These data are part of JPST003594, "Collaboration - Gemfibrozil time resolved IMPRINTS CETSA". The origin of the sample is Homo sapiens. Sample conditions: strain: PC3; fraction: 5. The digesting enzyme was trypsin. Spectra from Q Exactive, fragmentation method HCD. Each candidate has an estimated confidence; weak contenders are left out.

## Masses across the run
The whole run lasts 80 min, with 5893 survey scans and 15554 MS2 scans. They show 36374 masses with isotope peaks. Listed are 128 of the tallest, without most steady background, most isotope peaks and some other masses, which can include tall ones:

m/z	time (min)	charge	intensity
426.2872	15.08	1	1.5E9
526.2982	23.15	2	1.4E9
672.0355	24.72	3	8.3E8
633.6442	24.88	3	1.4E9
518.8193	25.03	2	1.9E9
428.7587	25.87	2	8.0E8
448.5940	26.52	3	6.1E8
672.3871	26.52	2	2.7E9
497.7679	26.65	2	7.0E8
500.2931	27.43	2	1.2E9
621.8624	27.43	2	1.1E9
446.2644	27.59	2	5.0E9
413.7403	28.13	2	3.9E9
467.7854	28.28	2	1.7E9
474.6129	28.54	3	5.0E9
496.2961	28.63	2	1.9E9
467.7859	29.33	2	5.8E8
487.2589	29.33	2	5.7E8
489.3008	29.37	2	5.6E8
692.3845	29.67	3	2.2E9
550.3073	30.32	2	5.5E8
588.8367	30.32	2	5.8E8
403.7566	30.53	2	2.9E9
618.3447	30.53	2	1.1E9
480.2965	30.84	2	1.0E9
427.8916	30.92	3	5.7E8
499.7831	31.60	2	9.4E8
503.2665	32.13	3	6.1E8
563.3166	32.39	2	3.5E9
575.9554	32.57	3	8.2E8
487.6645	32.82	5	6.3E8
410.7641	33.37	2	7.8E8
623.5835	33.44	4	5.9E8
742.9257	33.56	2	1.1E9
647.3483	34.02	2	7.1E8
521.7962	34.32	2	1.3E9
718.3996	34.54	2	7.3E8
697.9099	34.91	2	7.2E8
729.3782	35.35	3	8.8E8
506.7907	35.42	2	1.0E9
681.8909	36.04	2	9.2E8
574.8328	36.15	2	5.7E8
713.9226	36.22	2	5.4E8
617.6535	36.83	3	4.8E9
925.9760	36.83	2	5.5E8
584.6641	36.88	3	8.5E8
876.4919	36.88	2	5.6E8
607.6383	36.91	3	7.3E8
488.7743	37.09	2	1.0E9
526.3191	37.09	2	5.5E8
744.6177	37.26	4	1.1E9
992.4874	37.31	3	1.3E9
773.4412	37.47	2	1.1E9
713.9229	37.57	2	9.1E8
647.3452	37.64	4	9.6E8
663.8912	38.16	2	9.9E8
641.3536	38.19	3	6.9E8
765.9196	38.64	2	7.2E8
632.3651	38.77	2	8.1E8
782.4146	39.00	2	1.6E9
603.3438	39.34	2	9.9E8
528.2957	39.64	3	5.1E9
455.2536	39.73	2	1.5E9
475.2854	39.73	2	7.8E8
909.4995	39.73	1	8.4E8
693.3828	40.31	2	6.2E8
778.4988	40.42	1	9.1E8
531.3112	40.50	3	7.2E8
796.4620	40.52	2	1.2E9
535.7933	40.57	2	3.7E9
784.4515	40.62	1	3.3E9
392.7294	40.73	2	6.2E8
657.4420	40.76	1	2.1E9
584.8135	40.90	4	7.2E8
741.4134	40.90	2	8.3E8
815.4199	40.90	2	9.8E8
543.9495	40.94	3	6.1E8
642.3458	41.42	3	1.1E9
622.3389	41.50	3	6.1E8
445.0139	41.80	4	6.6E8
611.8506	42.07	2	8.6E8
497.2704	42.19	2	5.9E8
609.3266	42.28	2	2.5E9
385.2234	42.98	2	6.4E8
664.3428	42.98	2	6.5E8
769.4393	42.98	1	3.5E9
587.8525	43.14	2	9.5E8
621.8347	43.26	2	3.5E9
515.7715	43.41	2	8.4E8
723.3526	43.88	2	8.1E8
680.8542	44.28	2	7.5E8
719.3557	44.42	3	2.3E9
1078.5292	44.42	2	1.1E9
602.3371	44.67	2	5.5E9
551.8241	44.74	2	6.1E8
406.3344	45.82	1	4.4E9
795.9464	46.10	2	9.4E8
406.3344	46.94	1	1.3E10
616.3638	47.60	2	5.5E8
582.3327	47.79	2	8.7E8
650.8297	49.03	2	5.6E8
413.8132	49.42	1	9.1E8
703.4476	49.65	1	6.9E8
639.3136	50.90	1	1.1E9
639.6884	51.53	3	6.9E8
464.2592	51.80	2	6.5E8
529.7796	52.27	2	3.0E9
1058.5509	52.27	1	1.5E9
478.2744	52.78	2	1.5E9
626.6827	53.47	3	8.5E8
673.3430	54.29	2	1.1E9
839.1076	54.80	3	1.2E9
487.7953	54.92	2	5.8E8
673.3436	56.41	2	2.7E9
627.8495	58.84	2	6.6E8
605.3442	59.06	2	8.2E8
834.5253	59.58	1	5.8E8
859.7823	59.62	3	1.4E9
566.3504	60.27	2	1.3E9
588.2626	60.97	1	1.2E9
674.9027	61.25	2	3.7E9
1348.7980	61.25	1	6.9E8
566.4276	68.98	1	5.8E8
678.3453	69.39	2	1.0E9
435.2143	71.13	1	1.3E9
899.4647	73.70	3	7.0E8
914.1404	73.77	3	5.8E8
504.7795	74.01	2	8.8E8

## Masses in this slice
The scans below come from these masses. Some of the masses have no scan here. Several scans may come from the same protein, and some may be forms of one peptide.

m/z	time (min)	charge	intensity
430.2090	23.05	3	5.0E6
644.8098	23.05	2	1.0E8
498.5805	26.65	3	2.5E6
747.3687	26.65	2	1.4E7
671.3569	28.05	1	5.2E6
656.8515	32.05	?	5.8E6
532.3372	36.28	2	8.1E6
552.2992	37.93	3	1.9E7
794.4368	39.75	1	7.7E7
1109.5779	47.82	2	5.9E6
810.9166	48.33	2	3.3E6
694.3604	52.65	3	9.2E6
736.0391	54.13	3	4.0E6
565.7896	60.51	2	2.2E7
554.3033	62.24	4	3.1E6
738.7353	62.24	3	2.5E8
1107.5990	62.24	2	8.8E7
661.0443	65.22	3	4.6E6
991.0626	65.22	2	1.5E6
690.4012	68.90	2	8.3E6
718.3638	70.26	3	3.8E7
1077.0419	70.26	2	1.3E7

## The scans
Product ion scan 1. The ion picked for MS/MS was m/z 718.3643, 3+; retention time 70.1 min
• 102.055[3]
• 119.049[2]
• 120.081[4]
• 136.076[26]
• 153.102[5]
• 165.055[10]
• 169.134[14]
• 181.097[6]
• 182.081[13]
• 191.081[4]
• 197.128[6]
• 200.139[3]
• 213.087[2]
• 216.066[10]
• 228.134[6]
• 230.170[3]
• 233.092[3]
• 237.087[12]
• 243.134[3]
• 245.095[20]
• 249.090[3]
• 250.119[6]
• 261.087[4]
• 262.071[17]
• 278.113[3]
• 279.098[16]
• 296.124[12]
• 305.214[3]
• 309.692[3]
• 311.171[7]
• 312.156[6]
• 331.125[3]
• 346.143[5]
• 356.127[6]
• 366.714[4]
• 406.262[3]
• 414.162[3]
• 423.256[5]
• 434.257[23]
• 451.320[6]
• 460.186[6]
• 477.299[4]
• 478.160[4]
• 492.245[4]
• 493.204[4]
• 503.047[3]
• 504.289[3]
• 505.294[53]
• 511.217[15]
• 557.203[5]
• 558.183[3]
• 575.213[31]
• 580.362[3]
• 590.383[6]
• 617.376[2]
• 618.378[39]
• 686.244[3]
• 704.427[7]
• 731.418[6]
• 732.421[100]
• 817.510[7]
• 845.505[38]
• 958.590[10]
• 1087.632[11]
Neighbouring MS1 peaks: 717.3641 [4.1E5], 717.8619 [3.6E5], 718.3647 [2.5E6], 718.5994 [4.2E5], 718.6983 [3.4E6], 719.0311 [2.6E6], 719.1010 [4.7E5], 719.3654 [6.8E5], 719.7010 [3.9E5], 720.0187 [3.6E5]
Plausible peptides:
1. (tmtpro)-EAINLLEPM(ox)TNDPVNY (98%)
Annotated peaks: 102.055 E immonium; 136.076 Y immonium; 169.134 internal PV-28; 182.081 y1; 197.128 internal PV; 200.139 internal IN-28; 213.087 internal DP; 228.134 internal IN; 243.134 internal LE; 245.095 internal PM(ox); 249.090 internal M(ox)T; 278.113 y2-18; 279.098 y2-17; 296.124 y2; 305.214 cleaved tag; 311.171 internal PVN; 312.156 internal DPV; 331.125 internal TND; 346.143 internal PM(ox)T; 406.262 a1; 434.257 b1; 460.186 internal PM(ox)TN; 477.299 a2; 478.160 internal M(ox)TND; 492.245 y4; 505.294 b2; 575.213 internal PM(ox)TND; 590.383 a3; 618.378 b3; 704.427 a4; 732.421 b4; 817.510 a5; 845.505 b5; 958.590 b6; 1087.632 b7

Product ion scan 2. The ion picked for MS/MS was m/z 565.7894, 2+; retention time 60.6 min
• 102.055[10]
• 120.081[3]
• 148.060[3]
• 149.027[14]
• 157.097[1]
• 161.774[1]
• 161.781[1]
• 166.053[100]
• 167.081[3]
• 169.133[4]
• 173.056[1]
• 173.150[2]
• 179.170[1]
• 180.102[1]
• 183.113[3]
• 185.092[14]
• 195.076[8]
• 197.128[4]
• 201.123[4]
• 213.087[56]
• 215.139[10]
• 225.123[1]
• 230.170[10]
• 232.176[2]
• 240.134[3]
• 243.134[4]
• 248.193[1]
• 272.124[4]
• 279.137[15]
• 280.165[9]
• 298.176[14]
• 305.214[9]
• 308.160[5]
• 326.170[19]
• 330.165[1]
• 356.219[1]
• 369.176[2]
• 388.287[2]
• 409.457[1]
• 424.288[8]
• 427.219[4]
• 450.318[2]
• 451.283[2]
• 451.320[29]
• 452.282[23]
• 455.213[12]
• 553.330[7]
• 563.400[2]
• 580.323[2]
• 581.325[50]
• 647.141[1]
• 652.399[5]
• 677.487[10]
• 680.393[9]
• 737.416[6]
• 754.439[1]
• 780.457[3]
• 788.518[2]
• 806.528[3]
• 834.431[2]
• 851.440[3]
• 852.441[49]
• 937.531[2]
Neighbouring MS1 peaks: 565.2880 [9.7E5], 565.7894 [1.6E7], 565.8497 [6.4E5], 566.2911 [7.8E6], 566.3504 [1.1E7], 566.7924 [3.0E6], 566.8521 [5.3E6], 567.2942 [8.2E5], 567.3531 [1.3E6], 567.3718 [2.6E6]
Plausible peptides:
1. (tmtpro)-FEVGDIM(ox) (99%)
Annotated peaks: 102.055 E immonium; 120.081 F immonium; 157.097 internal VG; 166.053 y1; 173.056 internal GD; 215.139 y2-64; 272.124 internal VGD; 279.137 y2; 305.214 cleaved tag; 330.165 y3-64; 424.288 a1; 452.282 b1; 553.330 a2; 581.325 b2; 652.399 a3; 680.393 b3; 737.416 b4; 834.431 b5-18; 852.441 b5

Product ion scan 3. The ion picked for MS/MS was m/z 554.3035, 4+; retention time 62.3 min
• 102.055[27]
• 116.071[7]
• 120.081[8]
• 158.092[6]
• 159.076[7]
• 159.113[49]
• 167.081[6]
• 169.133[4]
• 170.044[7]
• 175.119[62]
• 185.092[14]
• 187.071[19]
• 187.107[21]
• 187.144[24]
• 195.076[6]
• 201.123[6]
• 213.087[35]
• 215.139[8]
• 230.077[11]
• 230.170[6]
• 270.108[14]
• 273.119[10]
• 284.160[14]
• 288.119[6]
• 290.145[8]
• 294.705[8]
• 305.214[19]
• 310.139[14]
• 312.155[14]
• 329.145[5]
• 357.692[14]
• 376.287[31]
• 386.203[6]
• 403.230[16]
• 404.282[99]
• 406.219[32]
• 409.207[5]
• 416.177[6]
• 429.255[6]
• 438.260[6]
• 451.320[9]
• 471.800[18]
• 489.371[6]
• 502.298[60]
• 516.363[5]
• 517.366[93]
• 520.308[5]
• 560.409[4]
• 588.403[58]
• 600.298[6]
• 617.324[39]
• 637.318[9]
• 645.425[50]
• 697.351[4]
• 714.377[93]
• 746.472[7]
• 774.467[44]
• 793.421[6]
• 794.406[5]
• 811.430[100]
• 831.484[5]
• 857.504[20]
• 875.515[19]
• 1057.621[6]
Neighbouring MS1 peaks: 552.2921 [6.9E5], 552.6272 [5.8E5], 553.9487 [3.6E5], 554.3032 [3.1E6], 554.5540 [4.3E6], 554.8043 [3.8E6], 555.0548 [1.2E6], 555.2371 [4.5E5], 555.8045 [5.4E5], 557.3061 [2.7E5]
Plausible peptides:
1. (tmtpro)-VLAGETLSVNDPPDVLDR (99%)
Annotated peaks: 102.055 E immonium; 158.092 y1-17; 159.076 internal GE-28; 159.113 internal SV-28; 175.119 y1; 185.092 internal DP-28; 187.071 internal GE; 187.107 internal SV; 187.144 internal TL-28; 201.123 internal LS; 213.087 internal DP; 215.139 internal TL; 230.077 internal ND; 270.108 internal GET-18; 273.119 y2-17; 288.119 internal GET; 290.145 y2; 305.214 cleaved tag; 310.139 internal DPP; 312.155 internal PDV; 329.145 internal VND; 357.692 y6(2+); 376.287 a1; 386.203 y3-17; 403.230 y3; 404.282 b1; 406.219 y7(2+); 409.207 internal PPDV; 416.177 internal SVND; 489.371 a2; 502.298 y4; 517.366 b2; 560.409 a3; 588.403 b3; 600.298 y5-17; 617.324 y5; 637.318 internal PPDVLD; 645.425 b4; 697.351 y6-17; 714.377 y6; 746.472 a5; 774.467 b5; 793.421 y7-18; 794.406 y7-17; 811.430 y7; 857.504 b6-18; 875.515 b6; 1057.621 b8-18

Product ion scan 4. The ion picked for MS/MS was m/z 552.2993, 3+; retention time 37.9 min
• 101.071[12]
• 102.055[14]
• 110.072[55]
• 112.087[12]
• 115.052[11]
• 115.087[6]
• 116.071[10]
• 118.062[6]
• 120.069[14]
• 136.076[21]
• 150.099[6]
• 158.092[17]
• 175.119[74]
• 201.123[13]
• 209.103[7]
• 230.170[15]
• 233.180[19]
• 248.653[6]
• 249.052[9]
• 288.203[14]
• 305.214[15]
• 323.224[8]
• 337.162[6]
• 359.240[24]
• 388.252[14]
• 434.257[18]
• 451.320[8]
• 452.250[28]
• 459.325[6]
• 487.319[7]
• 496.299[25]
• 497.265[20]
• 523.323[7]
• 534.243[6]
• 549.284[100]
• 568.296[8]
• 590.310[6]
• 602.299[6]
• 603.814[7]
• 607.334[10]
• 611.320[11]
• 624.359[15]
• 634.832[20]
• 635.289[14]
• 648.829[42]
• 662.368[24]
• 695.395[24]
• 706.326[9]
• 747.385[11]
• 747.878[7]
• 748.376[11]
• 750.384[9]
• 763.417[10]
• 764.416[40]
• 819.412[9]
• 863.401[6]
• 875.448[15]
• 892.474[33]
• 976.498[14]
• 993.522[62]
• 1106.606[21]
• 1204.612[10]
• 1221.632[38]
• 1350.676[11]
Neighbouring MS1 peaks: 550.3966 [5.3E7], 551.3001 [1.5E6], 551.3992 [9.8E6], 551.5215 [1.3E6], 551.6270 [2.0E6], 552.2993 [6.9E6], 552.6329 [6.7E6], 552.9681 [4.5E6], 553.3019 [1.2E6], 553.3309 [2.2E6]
Plausible peptides:
1. (tmtpro)-EDITQS(-h2o)AQHALR (90%)
Annotated peaks: 101.071 Q immonium; 102.055 E immonium; 110.072 H immonium; 112.087 R-17 immonium; 158.092 y1-17; 175.119 y1; 209.103 internal HA; 248.653 y4(2+); 288.203 y2; 305.214 cleaved tag; 337.162 internal AQH; 359.240 y3; 434.257 b1; 496.299 y4; 497.265 y9(2+); 549.284 b2; 607.334 y5-17; 611.320 y11(2+); 624.359 y5; 648.829 b9(2+); 662.368 b3; 695.395 y6; 747.385 y7-17; 763.417 b4; 764.416 y7; 875.448 y8-17; 892.474 y8; 976.498 y9-17; 993.522 y9; 1106.606 y10; 1204.612 y11-17; 1221.632 y11

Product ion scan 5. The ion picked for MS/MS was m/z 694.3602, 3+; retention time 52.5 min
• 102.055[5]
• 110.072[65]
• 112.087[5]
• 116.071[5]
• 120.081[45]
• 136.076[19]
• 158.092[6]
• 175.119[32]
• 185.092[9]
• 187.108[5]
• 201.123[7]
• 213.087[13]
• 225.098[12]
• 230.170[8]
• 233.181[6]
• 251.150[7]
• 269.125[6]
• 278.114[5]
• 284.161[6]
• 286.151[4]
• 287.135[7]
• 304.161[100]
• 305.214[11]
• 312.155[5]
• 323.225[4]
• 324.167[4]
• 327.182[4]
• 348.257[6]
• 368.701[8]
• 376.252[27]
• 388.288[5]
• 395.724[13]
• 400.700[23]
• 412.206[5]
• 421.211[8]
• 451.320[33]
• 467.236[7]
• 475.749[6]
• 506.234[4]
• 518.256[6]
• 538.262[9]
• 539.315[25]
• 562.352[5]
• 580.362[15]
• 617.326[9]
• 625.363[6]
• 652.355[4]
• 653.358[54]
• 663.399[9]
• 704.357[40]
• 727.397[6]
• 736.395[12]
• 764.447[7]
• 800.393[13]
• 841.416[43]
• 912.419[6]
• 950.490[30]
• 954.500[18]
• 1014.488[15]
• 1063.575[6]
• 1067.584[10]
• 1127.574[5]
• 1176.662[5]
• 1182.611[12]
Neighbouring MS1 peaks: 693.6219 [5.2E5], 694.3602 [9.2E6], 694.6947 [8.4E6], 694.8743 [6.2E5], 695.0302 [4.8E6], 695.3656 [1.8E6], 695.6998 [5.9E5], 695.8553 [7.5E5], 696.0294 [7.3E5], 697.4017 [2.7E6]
Plausible peptides:
1. (tmtpro)-AYNM(ox)VDIIHSVVDER (99%)
Annotated peaks: 102.055 E immonium; 110.072 H immonium; 112.087 R-17 immonium; 136.076 Y immonium; 158.092 y1-17; 175.119 y1; 187.108 internal SV; 225.098 internal HS; 251.150 internal IH; 278.114 internal YN; 286.151 y2-18; 287.135 y2-17; 304.161 y2; 305.214 cleaved tag; 324.167 internal HSV; 348.257 a1; 376.252 b1; 412.206 y7-18(2+); 421.211 y7(2+); 518.256 y4; 539.315 b2; 617.326 y5; 625.363 a3; 653.358 b3; 704.357 y6; 736.395 b4-64; 800.393 b4; 841.416 y7; 950.490 b6-64; 954.500 y8; 1014.488 b6; 1063.575 b7-64; 1067.584 y9; 1127.574 b7; 1176.662 b8-64; 1182.611 y10

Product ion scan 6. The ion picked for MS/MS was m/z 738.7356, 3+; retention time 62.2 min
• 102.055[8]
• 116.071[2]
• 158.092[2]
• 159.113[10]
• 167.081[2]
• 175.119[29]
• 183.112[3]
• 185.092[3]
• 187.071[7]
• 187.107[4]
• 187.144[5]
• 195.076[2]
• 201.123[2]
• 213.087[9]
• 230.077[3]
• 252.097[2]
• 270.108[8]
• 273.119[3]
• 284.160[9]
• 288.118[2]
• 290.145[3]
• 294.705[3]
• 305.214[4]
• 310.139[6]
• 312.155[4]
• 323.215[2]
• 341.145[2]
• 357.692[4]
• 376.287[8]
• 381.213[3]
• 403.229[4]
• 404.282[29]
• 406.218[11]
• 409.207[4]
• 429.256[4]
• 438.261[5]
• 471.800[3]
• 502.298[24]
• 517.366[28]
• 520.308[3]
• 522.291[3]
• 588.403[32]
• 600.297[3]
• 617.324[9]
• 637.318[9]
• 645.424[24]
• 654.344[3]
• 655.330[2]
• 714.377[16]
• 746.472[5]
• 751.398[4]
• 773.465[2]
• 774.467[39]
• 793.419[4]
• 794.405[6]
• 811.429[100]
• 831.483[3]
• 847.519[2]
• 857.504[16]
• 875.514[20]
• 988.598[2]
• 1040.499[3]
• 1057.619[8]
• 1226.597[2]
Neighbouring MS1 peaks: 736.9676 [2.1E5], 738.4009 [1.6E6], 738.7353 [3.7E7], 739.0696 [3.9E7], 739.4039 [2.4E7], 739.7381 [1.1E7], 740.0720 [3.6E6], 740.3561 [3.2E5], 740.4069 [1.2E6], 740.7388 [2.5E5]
Same neutral mass as scan 3, at another charge and at about the same time. Shared peaks include that scan's y2, y3, y4, y5, y6, y6(2+), y7 and y7(2+).
Plausible peptides:
1. (tmtpro)-VLAGETLSVNDPPDVLDR (99%)
Annotated peaks: 102.055 E immonium; 158.092 y1-17; 159.113 internal SV-28; 175.119 y1; 183.112 internal LS-18; 185.092 internal DP-28; 187.071 internal GE; 187.107 internal SV; 201.123 internal LS; 213.087 internal DP; 230.077 internal ND; 270.108 internal GET-18; 273.119 y2-17; 288.118 internal GET; 290.145 y2; 305.214 cleaved tag; 310.139 internal DPP; 312.155 internal PDV; 357.692 y6(2+); 376.287 a1; 403.229 y3; 404.282 b1; 406.218 y7(2+); 409.207 internal PPDV; 502.298 y4; 517.366 b2; 522.291 internal PPDVL; 588.403 b3; 600.297 y5-17; 617.324 y5; 637.318 internal PPDVLD; 645.424 b4; 714.377 y6; 746.472 a5; 774.467 b5; 793.419 y7-18; 794.405 y7-17; 811.429 y7; 847.519 a6; 857.504 b6-18; 875.514 b6; 988.598 b7; 1040.499 y9; 1057.619 b8-18; 1226.597 y11

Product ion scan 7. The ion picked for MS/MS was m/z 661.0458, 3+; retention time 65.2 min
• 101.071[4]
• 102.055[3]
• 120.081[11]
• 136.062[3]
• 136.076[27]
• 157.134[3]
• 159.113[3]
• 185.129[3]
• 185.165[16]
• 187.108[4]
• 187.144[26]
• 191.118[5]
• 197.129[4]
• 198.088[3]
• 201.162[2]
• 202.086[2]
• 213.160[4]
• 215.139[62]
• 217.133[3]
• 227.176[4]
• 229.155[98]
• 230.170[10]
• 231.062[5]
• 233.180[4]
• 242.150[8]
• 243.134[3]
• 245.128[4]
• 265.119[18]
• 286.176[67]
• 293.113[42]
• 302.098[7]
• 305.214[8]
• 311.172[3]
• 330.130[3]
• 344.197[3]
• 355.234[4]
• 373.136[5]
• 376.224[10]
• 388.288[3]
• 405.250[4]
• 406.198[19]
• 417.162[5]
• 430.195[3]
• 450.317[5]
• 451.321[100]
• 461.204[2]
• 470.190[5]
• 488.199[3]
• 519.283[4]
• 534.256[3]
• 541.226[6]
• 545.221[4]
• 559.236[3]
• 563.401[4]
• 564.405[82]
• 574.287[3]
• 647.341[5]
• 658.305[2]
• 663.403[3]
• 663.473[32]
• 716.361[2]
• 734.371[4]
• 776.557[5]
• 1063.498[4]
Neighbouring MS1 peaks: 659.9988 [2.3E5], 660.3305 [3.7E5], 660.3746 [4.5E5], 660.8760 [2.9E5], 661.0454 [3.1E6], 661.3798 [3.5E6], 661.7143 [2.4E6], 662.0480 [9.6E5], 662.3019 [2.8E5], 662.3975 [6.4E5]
Plausible peptides:
1. YEILQSVDDAAIVIK(tmtpro) (99%)
Annotated peaks: 101.071 Q immonium; 102.055 E immonium; 136.076 Y immonium; 157.134 internal AI-28; 159.113 internal SV-28; 185.129 internal AI; 185.165 internal IV-28; 187.108 internal SV; 213.160 internal IV; 215.139 internal EI-28; 227.176 internal IL; 231.062 internal DD; 242.150 internal LQ; 243.134 internal EI; 265.119 a2; 293.113 b2; 302.098 internal DDA; 305.214 cleaved tag; 330.130 internal VDD; 355.234 internal ILQ; 373.136 internal DDAA; 406.198 b3; 417.162 internal SVDD; 430.195 internal QSVD; 451.321 y1; 519.283 b4; 564.405 y2; 647.341 b5; 663.473 y3; 716.361 b6-18; 734.371 b6; 776.557 y4; 1063.498 b9

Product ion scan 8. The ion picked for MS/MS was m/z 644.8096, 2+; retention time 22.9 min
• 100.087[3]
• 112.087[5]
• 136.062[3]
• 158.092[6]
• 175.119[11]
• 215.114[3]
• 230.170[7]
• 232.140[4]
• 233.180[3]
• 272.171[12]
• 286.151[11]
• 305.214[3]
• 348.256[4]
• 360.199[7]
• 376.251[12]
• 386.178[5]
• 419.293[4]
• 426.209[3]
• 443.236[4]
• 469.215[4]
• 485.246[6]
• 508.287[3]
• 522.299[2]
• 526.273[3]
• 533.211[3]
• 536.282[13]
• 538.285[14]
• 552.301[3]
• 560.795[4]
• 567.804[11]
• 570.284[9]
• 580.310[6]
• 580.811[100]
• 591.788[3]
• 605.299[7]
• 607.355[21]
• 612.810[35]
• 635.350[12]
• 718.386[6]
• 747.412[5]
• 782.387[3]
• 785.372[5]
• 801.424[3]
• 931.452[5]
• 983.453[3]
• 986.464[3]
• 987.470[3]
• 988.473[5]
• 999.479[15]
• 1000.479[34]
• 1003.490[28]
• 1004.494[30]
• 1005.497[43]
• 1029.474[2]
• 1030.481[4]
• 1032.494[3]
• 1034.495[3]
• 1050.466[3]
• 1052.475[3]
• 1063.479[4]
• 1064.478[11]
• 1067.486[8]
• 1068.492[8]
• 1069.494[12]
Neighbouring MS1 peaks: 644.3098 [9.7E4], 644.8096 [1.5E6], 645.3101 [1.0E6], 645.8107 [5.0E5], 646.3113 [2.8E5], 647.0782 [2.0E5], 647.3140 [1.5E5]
Plausible peptides:
1. (tmtpro)-AC(cam)VM(ox)M(ox)QGR (99%)
Annotated peaks: 112.087 R-17 immonium; 158.092 y1-17; 175.119 y1; 215.114 y2-17; 232.140 y2; 305.214 cleaved tag; 348.256 a1; 360.199 y3; 376.251 b1; 443.236 y4-64; 508.287 a2; 536.282 b2; 607.355 a3; 612.810 p-64(2+); 635.350 b3; 718.386 b4-64; 782.387 b4

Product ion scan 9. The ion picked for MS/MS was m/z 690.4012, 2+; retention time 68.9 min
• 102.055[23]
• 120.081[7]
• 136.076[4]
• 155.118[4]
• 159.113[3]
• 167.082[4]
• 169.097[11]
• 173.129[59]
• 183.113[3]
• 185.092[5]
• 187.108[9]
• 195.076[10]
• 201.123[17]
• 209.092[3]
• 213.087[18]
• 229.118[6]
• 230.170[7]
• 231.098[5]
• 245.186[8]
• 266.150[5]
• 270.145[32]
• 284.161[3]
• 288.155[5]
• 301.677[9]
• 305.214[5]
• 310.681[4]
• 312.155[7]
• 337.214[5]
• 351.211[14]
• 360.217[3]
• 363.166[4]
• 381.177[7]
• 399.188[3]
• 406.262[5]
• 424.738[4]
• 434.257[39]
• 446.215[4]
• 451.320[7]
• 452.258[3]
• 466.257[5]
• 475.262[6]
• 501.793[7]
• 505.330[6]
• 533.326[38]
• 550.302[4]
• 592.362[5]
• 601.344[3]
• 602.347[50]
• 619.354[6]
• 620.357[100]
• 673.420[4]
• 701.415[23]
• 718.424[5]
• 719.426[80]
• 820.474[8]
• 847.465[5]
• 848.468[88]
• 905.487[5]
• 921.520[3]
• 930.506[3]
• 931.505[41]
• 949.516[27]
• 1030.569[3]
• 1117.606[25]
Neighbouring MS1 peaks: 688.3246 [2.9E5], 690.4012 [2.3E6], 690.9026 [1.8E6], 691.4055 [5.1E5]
Plausible peptides:
1. (tmtpro)-EVSVETVSIL (99%)
Annotated peaks: 102.055 E immonium; 159.113 internal VS-28; 169.097 internal VS-18; 173.129 internal TV-28; 183.113 internal TV-18; 187.108 internal VS; 201.123 internal TV; 213.087 internal ET-18; 229.118 internal VE; 231.098 internal ET; 245.186 y2; 270.145 internal TVS-18; 288.155 internal TVS; 305.214 cleaved tag; 406.262 a1; 434.257 b1; 505.330 a2; 533.326 b2; 592.362 a3; 602.347 b3-18; 620.357 b3; 701.415 b4-18; 719.426 b4; 820.474 a5; 848.468 b5; 921.520 a6; 931.505 b6-18; 949.516 b6; 1030.569 b7-18; 1117.606 b8-18

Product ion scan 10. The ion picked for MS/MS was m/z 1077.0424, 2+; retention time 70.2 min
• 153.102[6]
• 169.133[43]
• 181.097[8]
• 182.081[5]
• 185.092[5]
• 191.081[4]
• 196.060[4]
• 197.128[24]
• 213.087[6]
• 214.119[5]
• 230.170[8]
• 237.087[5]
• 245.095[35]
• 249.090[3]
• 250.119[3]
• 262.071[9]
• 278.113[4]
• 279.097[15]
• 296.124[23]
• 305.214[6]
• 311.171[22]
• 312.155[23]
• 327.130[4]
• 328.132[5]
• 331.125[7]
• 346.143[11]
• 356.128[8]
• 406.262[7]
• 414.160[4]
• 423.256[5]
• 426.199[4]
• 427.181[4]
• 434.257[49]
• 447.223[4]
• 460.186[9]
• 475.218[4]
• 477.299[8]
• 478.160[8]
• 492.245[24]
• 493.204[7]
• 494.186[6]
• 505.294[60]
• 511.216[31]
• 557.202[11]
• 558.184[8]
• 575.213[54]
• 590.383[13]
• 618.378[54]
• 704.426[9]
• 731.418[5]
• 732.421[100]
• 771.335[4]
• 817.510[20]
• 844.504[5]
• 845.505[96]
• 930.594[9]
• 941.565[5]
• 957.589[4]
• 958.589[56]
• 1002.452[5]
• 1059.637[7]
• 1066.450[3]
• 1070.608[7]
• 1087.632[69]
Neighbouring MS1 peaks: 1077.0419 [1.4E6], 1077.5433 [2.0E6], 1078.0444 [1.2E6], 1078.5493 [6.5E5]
The same neutral mass as scan 1, at another charge and at about the same time. Recurring here: scan 1's b3, b4, b5, b6, b7, y1, y2 and y4.
Plausible peptides:
1. (tmtpro)-EAINLLEPM(ox)TNDPVNY (98%)
Annotated peaks: 169.133 internal PV-28; 182.081 y1; 185.092 internal DP-28; 197.128 internal PV; 213.087 internal DP; 214.119 internal VN; 245.095 internal PM(ox); 249.090 internal M(ox)T; 278.113 y2-18; 279.097 y2-17; 296.124 y2; 305.214 cleaved tag; 311.171 internal PVN; 312.155 internal DPV; 327.130 internal NDP; 328.132 internal PM(ox)T-18; 331.125 internal TND; 346.143 internal PM(ox)T; 406.262 a1; 426.199 internal NDPV; 434.257 b1; 460.186 internal PM(ox)TN; 475.218 y4-17; 477.299 a2; 478.160 internal M(ox)TND; 492.245 y4; 505.294 b2; 575.213 internal PM(ox)TND; 590.383 a3; 618.378 b3; 704.426 a4; 732.421 b4; 817.510 a5; 845.505 b5; 930.594 a6; 941.565 b6-17; 958.589 b6; 1002.452 y9-64; 1059.637 a7; 1066.450 y9; 1070.608 b7-17; 1087.632 b7

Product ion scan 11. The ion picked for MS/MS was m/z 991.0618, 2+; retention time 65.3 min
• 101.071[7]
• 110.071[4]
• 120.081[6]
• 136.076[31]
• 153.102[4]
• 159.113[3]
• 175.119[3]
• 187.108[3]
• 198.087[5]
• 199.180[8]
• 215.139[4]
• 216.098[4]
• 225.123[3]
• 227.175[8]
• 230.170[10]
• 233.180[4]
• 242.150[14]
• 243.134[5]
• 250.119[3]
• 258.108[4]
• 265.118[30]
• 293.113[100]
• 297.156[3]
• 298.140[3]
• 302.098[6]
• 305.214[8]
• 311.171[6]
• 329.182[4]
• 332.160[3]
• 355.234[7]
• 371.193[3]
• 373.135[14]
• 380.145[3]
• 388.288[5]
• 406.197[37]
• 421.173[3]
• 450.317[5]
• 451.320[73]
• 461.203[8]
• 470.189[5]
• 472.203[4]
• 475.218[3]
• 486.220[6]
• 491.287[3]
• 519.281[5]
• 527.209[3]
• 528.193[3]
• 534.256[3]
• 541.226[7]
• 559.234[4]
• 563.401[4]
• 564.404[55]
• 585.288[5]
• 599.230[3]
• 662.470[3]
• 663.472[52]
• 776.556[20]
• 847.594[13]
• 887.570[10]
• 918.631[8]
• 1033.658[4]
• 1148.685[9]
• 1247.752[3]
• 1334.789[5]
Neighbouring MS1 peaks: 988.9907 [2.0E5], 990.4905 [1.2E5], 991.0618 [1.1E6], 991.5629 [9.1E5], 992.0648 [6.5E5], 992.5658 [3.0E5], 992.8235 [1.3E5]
The same neutral mass as scan 7, in a different charge state and at about the same time. Shared peaks include scan 7's b2, b3, b4, y1, y2, y3 and y4.
Plausible peptides:
1. YEILQSVDDAAIVIK(tmtpro) (99%)
Annotated peaks: 101.071 Q immonium; 136.076 Y immonium; 159.113 internal SV-28; 187.108 internal SV; 198.087 internal QS-18; 199.180 internal IL-28; 215.139 internal EI-28; 216.098 internal QS; 225.123 internal EI-18; 227.175 internal IL; 242.150 internal LQ; 243.134 internal EI; 258.108 internal DAA; 265.118 a2; 293.113 b2; 302.098 internal DDA; 305.214 cleaved tag; 311.171 internal LQS-18; 329.182 internal LQS; 355.234 internal ILQ; 371.193 internal DAAI; 373.135 internal DDAA; 406.197 b3; 451.320 y1; 491.287 a4; 519.281 b4; 564.404 y2; 663.472 y3; 776.556 y4; 847.594 y5; 918.631 y6; 1033.658 y7; 1148.685 y8; 1247.752 y9; 1334.789 y10

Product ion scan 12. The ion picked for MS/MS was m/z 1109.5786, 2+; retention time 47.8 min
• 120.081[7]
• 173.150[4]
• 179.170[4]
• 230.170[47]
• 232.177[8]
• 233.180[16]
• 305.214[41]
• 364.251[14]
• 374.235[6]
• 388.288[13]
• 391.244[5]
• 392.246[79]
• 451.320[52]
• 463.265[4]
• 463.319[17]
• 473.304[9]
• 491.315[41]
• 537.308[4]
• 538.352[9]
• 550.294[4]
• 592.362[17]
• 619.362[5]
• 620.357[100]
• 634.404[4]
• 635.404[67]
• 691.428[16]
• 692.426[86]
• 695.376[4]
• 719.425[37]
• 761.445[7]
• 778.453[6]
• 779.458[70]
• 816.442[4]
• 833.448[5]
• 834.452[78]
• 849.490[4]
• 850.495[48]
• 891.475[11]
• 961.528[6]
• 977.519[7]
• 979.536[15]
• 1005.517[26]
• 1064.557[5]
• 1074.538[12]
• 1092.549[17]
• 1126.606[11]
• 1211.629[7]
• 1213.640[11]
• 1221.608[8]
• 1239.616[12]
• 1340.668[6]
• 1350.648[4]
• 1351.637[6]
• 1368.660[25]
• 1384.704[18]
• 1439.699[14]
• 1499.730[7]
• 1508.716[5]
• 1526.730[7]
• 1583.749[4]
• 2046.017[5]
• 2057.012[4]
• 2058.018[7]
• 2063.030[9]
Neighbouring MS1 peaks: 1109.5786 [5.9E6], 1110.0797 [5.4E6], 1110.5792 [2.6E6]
Plausible peptides:
1. (tmtpro)-SVEVDGNSFEASGPSK(tmtpro) (99%)
Annotated peaks: 120.081 F immonium; 305.214 cleaved tag; 364.251 a1; 392.246 b1; 451.320 y1; 463.319 a2; 473.304 b2-18; 491.315 b2; 538.352 y2; 592.362 a3; 620.357 b3; 635.404 y3; 691.428 a4; 692.426 y4; 719.425 b4; 761.445 y5-18; 779.458 y5; 816.442 b5-18; 834.452 b5; 850.495 y6; 891.475 b6; 961.528 y7-18; 977.519 a7; 979.536 y7; 1005.517 b7; 1064.557 a8; 1074.538 b8-18; 1092.549 b8; 1126.606 y8; 1211.629 a9; 1213.640 y9; 1221.608 b9-18; 1239.616 b9; 1340.668 a10; 1350.648 b10-18; 1351.637 b10-17; 1368.660 b10; 1384.704 y11; 1439.699 b11; 1499.730 y12; 1508.716 b12-18; 1526.730 b12; 1583.749 b13

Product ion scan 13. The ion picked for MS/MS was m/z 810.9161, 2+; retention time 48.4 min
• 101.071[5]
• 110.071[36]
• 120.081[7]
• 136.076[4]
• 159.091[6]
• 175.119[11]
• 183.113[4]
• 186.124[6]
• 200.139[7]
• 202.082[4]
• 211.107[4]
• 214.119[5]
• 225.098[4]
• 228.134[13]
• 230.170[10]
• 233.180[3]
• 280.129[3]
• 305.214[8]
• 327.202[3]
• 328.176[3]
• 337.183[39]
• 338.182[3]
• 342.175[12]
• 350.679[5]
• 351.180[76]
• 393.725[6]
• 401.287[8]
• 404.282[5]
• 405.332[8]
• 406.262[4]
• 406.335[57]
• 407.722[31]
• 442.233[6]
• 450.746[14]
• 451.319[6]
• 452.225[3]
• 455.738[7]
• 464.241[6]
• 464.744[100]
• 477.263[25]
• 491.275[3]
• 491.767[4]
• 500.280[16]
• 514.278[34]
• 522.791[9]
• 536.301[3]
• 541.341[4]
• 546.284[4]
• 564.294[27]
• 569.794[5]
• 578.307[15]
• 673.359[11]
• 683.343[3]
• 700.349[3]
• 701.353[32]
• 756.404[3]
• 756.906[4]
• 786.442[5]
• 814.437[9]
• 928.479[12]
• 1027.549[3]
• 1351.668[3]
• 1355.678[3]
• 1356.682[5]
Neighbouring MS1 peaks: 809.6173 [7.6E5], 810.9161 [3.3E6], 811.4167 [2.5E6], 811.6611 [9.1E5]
Plausible peptides:
1. (tmtpro)-GDSHLNVQVSNF (99%)
Annotated peaks: 101.071 Q immonium; 110.071 H immonium; 120.081 F immonium; 186.124 internal NV-28; 200.139 internal LN-28; 202.082 internal SN; 214.119 internal NV; 225.098 internal SH; 228.134 internal LN; 280.129 y2; 305.214 cleaved tag; 327.202 internal LNV; 338.182 internal SHL; 342.175 internal NVQ; 452.225 internal SHLN; 455.738 b6-18(2+); 464.744 b6(2+); 477.263 b2; 514.278 b7(2+); 536.301 a3; 546.284 b3-18; 564.294 b3; 569.794 b8-17(2+); 578.307 b8(2+); 673.359 a4; 683.343 b4-18; 701.353 b4; 786.442 a5; 814.437 b5; 928.479 b6; 1027.549 b7

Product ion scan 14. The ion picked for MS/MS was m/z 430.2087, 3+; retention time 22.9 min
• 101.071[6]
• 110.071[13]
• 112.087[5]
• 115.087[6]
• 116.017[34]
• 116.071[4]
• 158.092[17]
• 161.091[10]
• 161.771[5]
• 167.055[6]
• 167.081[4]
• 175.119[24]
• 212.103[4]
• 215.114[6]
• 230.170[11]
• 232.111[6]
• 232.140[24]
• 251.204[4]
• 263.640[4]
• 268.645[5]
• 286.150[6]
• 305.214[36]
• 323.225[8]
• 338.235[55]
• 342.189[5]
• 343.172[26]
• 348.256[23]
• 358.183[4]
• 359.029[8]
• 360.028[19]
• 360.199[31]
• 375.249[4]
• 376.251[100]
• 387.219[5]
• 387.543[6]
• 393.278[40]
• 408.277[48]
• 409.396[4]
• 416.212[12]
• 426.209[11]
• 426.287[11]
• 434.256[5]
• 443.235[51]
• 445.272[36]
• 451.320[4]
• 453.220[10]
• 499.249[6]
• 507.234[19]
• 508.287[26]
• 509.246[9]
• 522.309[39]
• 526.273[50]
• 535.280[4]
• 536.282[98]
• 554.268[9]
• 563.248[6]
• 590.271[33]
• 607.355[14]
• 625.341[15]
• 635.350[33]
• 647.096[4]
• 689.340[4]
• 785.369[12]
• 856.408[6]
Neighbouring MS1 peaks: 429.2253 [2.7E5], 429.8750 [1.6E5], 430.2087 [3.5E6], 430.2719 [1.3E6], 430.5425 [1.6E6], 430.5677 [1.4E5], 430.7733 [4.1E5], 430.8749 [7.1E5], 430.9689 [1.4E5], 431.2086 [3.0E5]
Same neutral mass as scan 8, at another charge and at about the same time. The peaks in common include scan 8's b1, b2, b3, y1, y2 and y3.
Plausible peptides:
1. (tmtpro)-AC(cam)VM(ox)M(ox)QGR (99%)
Annotated peaks: 101.071 Q immonium; 112.087 R-17 immonium; 158.092 y1-17; 175.119 y1; 215.114 y2-17; 232.140 y2; 305.214 cleaved tag; 342.189 y3-18; 343.172 y3-17; 348.256 a1; 360.199 y3; 376.251 b1; 443.235 y4-64; 507.234 y4; 508.287 a2; 536.282 b2; 590.271 y5-64; 607.355 a3; 635.350 b3; 689.340 y6-64

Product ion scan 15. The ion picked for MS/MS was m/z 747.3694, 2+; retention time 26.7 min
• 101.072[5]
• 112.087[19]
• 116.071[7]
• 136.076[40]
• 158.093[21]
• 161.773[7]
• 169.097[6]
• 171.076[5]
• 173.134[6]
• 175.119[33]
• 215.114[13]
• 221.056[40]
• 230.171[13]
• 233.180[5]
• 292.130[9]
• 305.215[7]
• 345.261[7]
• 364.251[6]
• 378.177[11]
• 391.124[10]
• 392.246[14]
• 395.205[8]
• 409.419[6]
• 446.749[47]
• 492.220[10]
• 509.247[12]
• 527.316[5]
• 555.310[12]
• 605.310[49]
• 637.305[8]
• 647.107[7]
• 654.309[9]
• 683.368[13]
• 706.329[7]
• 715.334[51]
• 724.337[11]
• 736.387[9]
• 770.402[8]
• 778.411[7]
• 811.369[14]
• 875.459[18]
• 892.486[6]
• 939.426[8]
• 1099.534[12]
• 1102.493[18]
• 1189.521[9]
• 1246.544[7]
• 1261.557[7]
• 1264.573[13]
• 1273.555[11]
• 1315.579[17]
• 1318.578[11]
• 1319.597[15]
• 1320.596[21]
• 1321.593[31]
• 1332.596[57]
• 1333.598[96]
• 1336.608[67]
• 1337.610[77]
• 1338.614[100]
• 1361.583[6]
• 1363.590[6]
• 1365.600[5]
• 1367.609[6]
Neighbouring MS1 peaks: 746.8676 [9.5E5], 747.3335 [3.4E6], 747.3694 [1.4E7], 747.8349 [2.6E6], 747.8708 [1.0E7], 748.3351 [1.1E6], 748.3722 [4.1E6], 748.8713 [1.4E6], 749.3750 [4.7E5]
Plausible peptides:
1. (tmtpro)-SYQSSQGGYGR (99%)
Annotated peaks: 101.072 Q immonium; 112.087 R-17 immonium; 136.076 Y immonium; 158.093 y1-17; 175.119 y1; 215.114 y2-17; 305.215 cleaved tag; 364.251 a1; 378.177 y3-17; 392.246 b1; 395.205 y3; 492.220 y5-17; 509.247 y5; 527.316 a2; 555.310 b2; 637.305 y6; 683.368 b3; 706.329 y7-18; 724.337 y7; 770.402 b4; 811.369 y8; 939.426 y9; 1099.534 b8; 1102.493 y10

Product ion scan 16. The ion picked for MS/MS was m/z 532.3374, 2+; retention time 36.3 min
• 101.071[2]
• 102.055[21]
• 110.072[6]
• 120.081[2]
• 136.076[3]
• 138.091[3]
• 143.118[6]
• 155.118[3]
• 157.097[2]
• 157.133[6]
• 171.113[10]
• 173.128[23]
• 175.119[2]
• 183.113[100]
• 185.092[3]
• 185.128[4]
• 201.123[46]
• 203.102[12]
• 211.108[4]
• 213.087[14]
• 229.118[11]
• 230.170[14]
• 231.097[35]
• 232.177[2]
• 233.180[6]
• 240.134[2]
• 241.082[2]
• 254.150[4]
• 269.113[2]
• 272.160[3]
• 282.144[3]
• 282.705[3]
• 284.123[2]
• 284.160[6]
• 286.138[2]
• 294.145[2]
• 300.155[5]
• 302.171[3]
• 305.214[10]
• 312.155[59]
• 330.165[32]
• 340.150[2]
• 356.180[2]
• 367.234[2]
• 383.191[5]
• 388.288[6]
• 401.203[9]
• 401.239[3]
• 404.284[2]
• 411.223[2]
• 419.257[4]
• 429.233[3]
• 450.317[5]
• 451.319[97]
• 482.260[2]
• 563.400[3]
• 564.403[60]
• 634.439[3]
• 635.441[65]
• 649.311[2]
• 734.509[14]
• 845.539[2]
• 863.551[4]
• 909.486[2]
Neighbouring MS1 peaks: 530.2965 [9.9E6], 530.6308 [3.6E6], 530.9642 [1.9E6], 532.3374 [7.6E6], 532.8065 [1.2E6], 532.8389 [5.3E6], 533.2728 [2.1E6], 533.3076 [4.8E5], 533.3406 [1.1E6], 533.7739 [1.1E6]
Plausible peptides:
1. VTEVALK(tmtpro) (98%)
Annotated peaks: 102.055 E immonium; 143.118 internal VA-28; 157.133 internal AL-28; 171.113 internal VA; 173.128 a2; 183.113 b2-18; 185.128 internal AL; 201.123 b2; 203.102 internal TE-28; 211.108 internal EV-18; 213.087 internal TE-18; 229.118 internal EV; 231.097 internal TE; 282.144 internal EVA-18; 300.155 internal EVA; 302.171 a3; 305.214 cleaved tag; 312.155 b3-18; 330.165 b3; 401.203 internal TEVA; 401.239 a4; 411.223 b4-18; 429.233 b4; 451.319 y1; 482.260 b5-18; 564.403 y2; 635.441 y3; 734.509 y4; 845.539 y5-18; 863.551 y5

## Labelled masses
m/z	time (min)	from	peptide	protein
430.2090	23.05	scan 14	(tmtpro)-AC(cam)VM(ox)M(ox)QGR	PNP
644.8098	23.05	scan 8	(tmtpro)-AC(cam)VM(ox)M(ox)QGR	PNP
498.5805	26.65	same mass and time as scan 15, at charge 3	(tmtpro)-SYQSSQGGYGR	ILF3
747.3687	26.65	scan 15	(tmtpro)-SYQSSQGGYGR	ILF3
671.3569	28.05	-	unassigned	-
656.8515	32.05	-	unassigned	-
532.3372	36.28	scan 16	VTEVALK(tmtpro)	AKAP12
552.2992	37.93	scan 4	(tmtpro)-EDITQS(-h2o)AQHALR	ILF3
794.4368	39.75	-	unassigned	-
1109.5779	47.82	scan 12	(tmtpro)-SVEVDGNSFEASGPSK(tmtpro)	ILF3
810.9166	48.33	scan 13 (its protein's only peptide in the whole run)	(tmtpro)-GDSHLNVQVSNF	MTDH (rests on one peptide)
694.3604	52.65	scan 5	(tmtpro)-AYNM(ox)VDIIHSVVDER	PCCB
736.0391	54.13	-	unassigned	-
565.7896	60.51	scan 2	(tmtpro)-FEVGDIM(ox)	PNP
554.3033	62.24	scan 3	(tmtpro)-VLAGETLSVNDPPDVLDR	ILF3
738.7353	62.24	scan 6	(tmtpro)-VLAGETLSVNDPPDVLDR	ILF3
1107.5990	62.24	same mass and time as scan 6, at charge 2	(tmtpro)-VLAGETLSVNDPPDVLDR	ILF3
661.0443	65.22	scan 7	YEILQSVDDAAIVIK(tmtpro)	ILF3
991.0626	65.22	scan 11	YEILQSVDDAAIVIK(tmtpro)	ILF3
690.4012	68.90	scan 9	(tmtpro)-EVSVETVSIL	AKAP12
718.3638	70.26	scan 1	(tmtpro)-EAINLLEPM(ox)TNDPVNY	PSMD1
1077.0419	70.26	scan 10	(tmtpro)-EAINLLEPM(ox)TNDPVNY	PSMD1

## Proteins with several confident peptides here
- Scans 2, 8 and 14: 2 peptides of Purine nucleoside phosphorylase (PNP, P00491). These scans cover residues 77-84 and 124-130 of its 289 residues.
- Scans 3, 4, 6, 7, 11, 12 and 15: 5 peptides of Interleukin enhancer-binding factor 3 (ILF3, Q12906). These scans cover residues 144-158, 183-200, 312-323, 435-450 and 873-883 of its 894 residues.
- Scans 9 and 16: 2 peptides of A-kinase anchor protein 12 (AKAP12, Q02952). These scans cover residues 1249-1258 and 1299-1305 of its 1782 residues.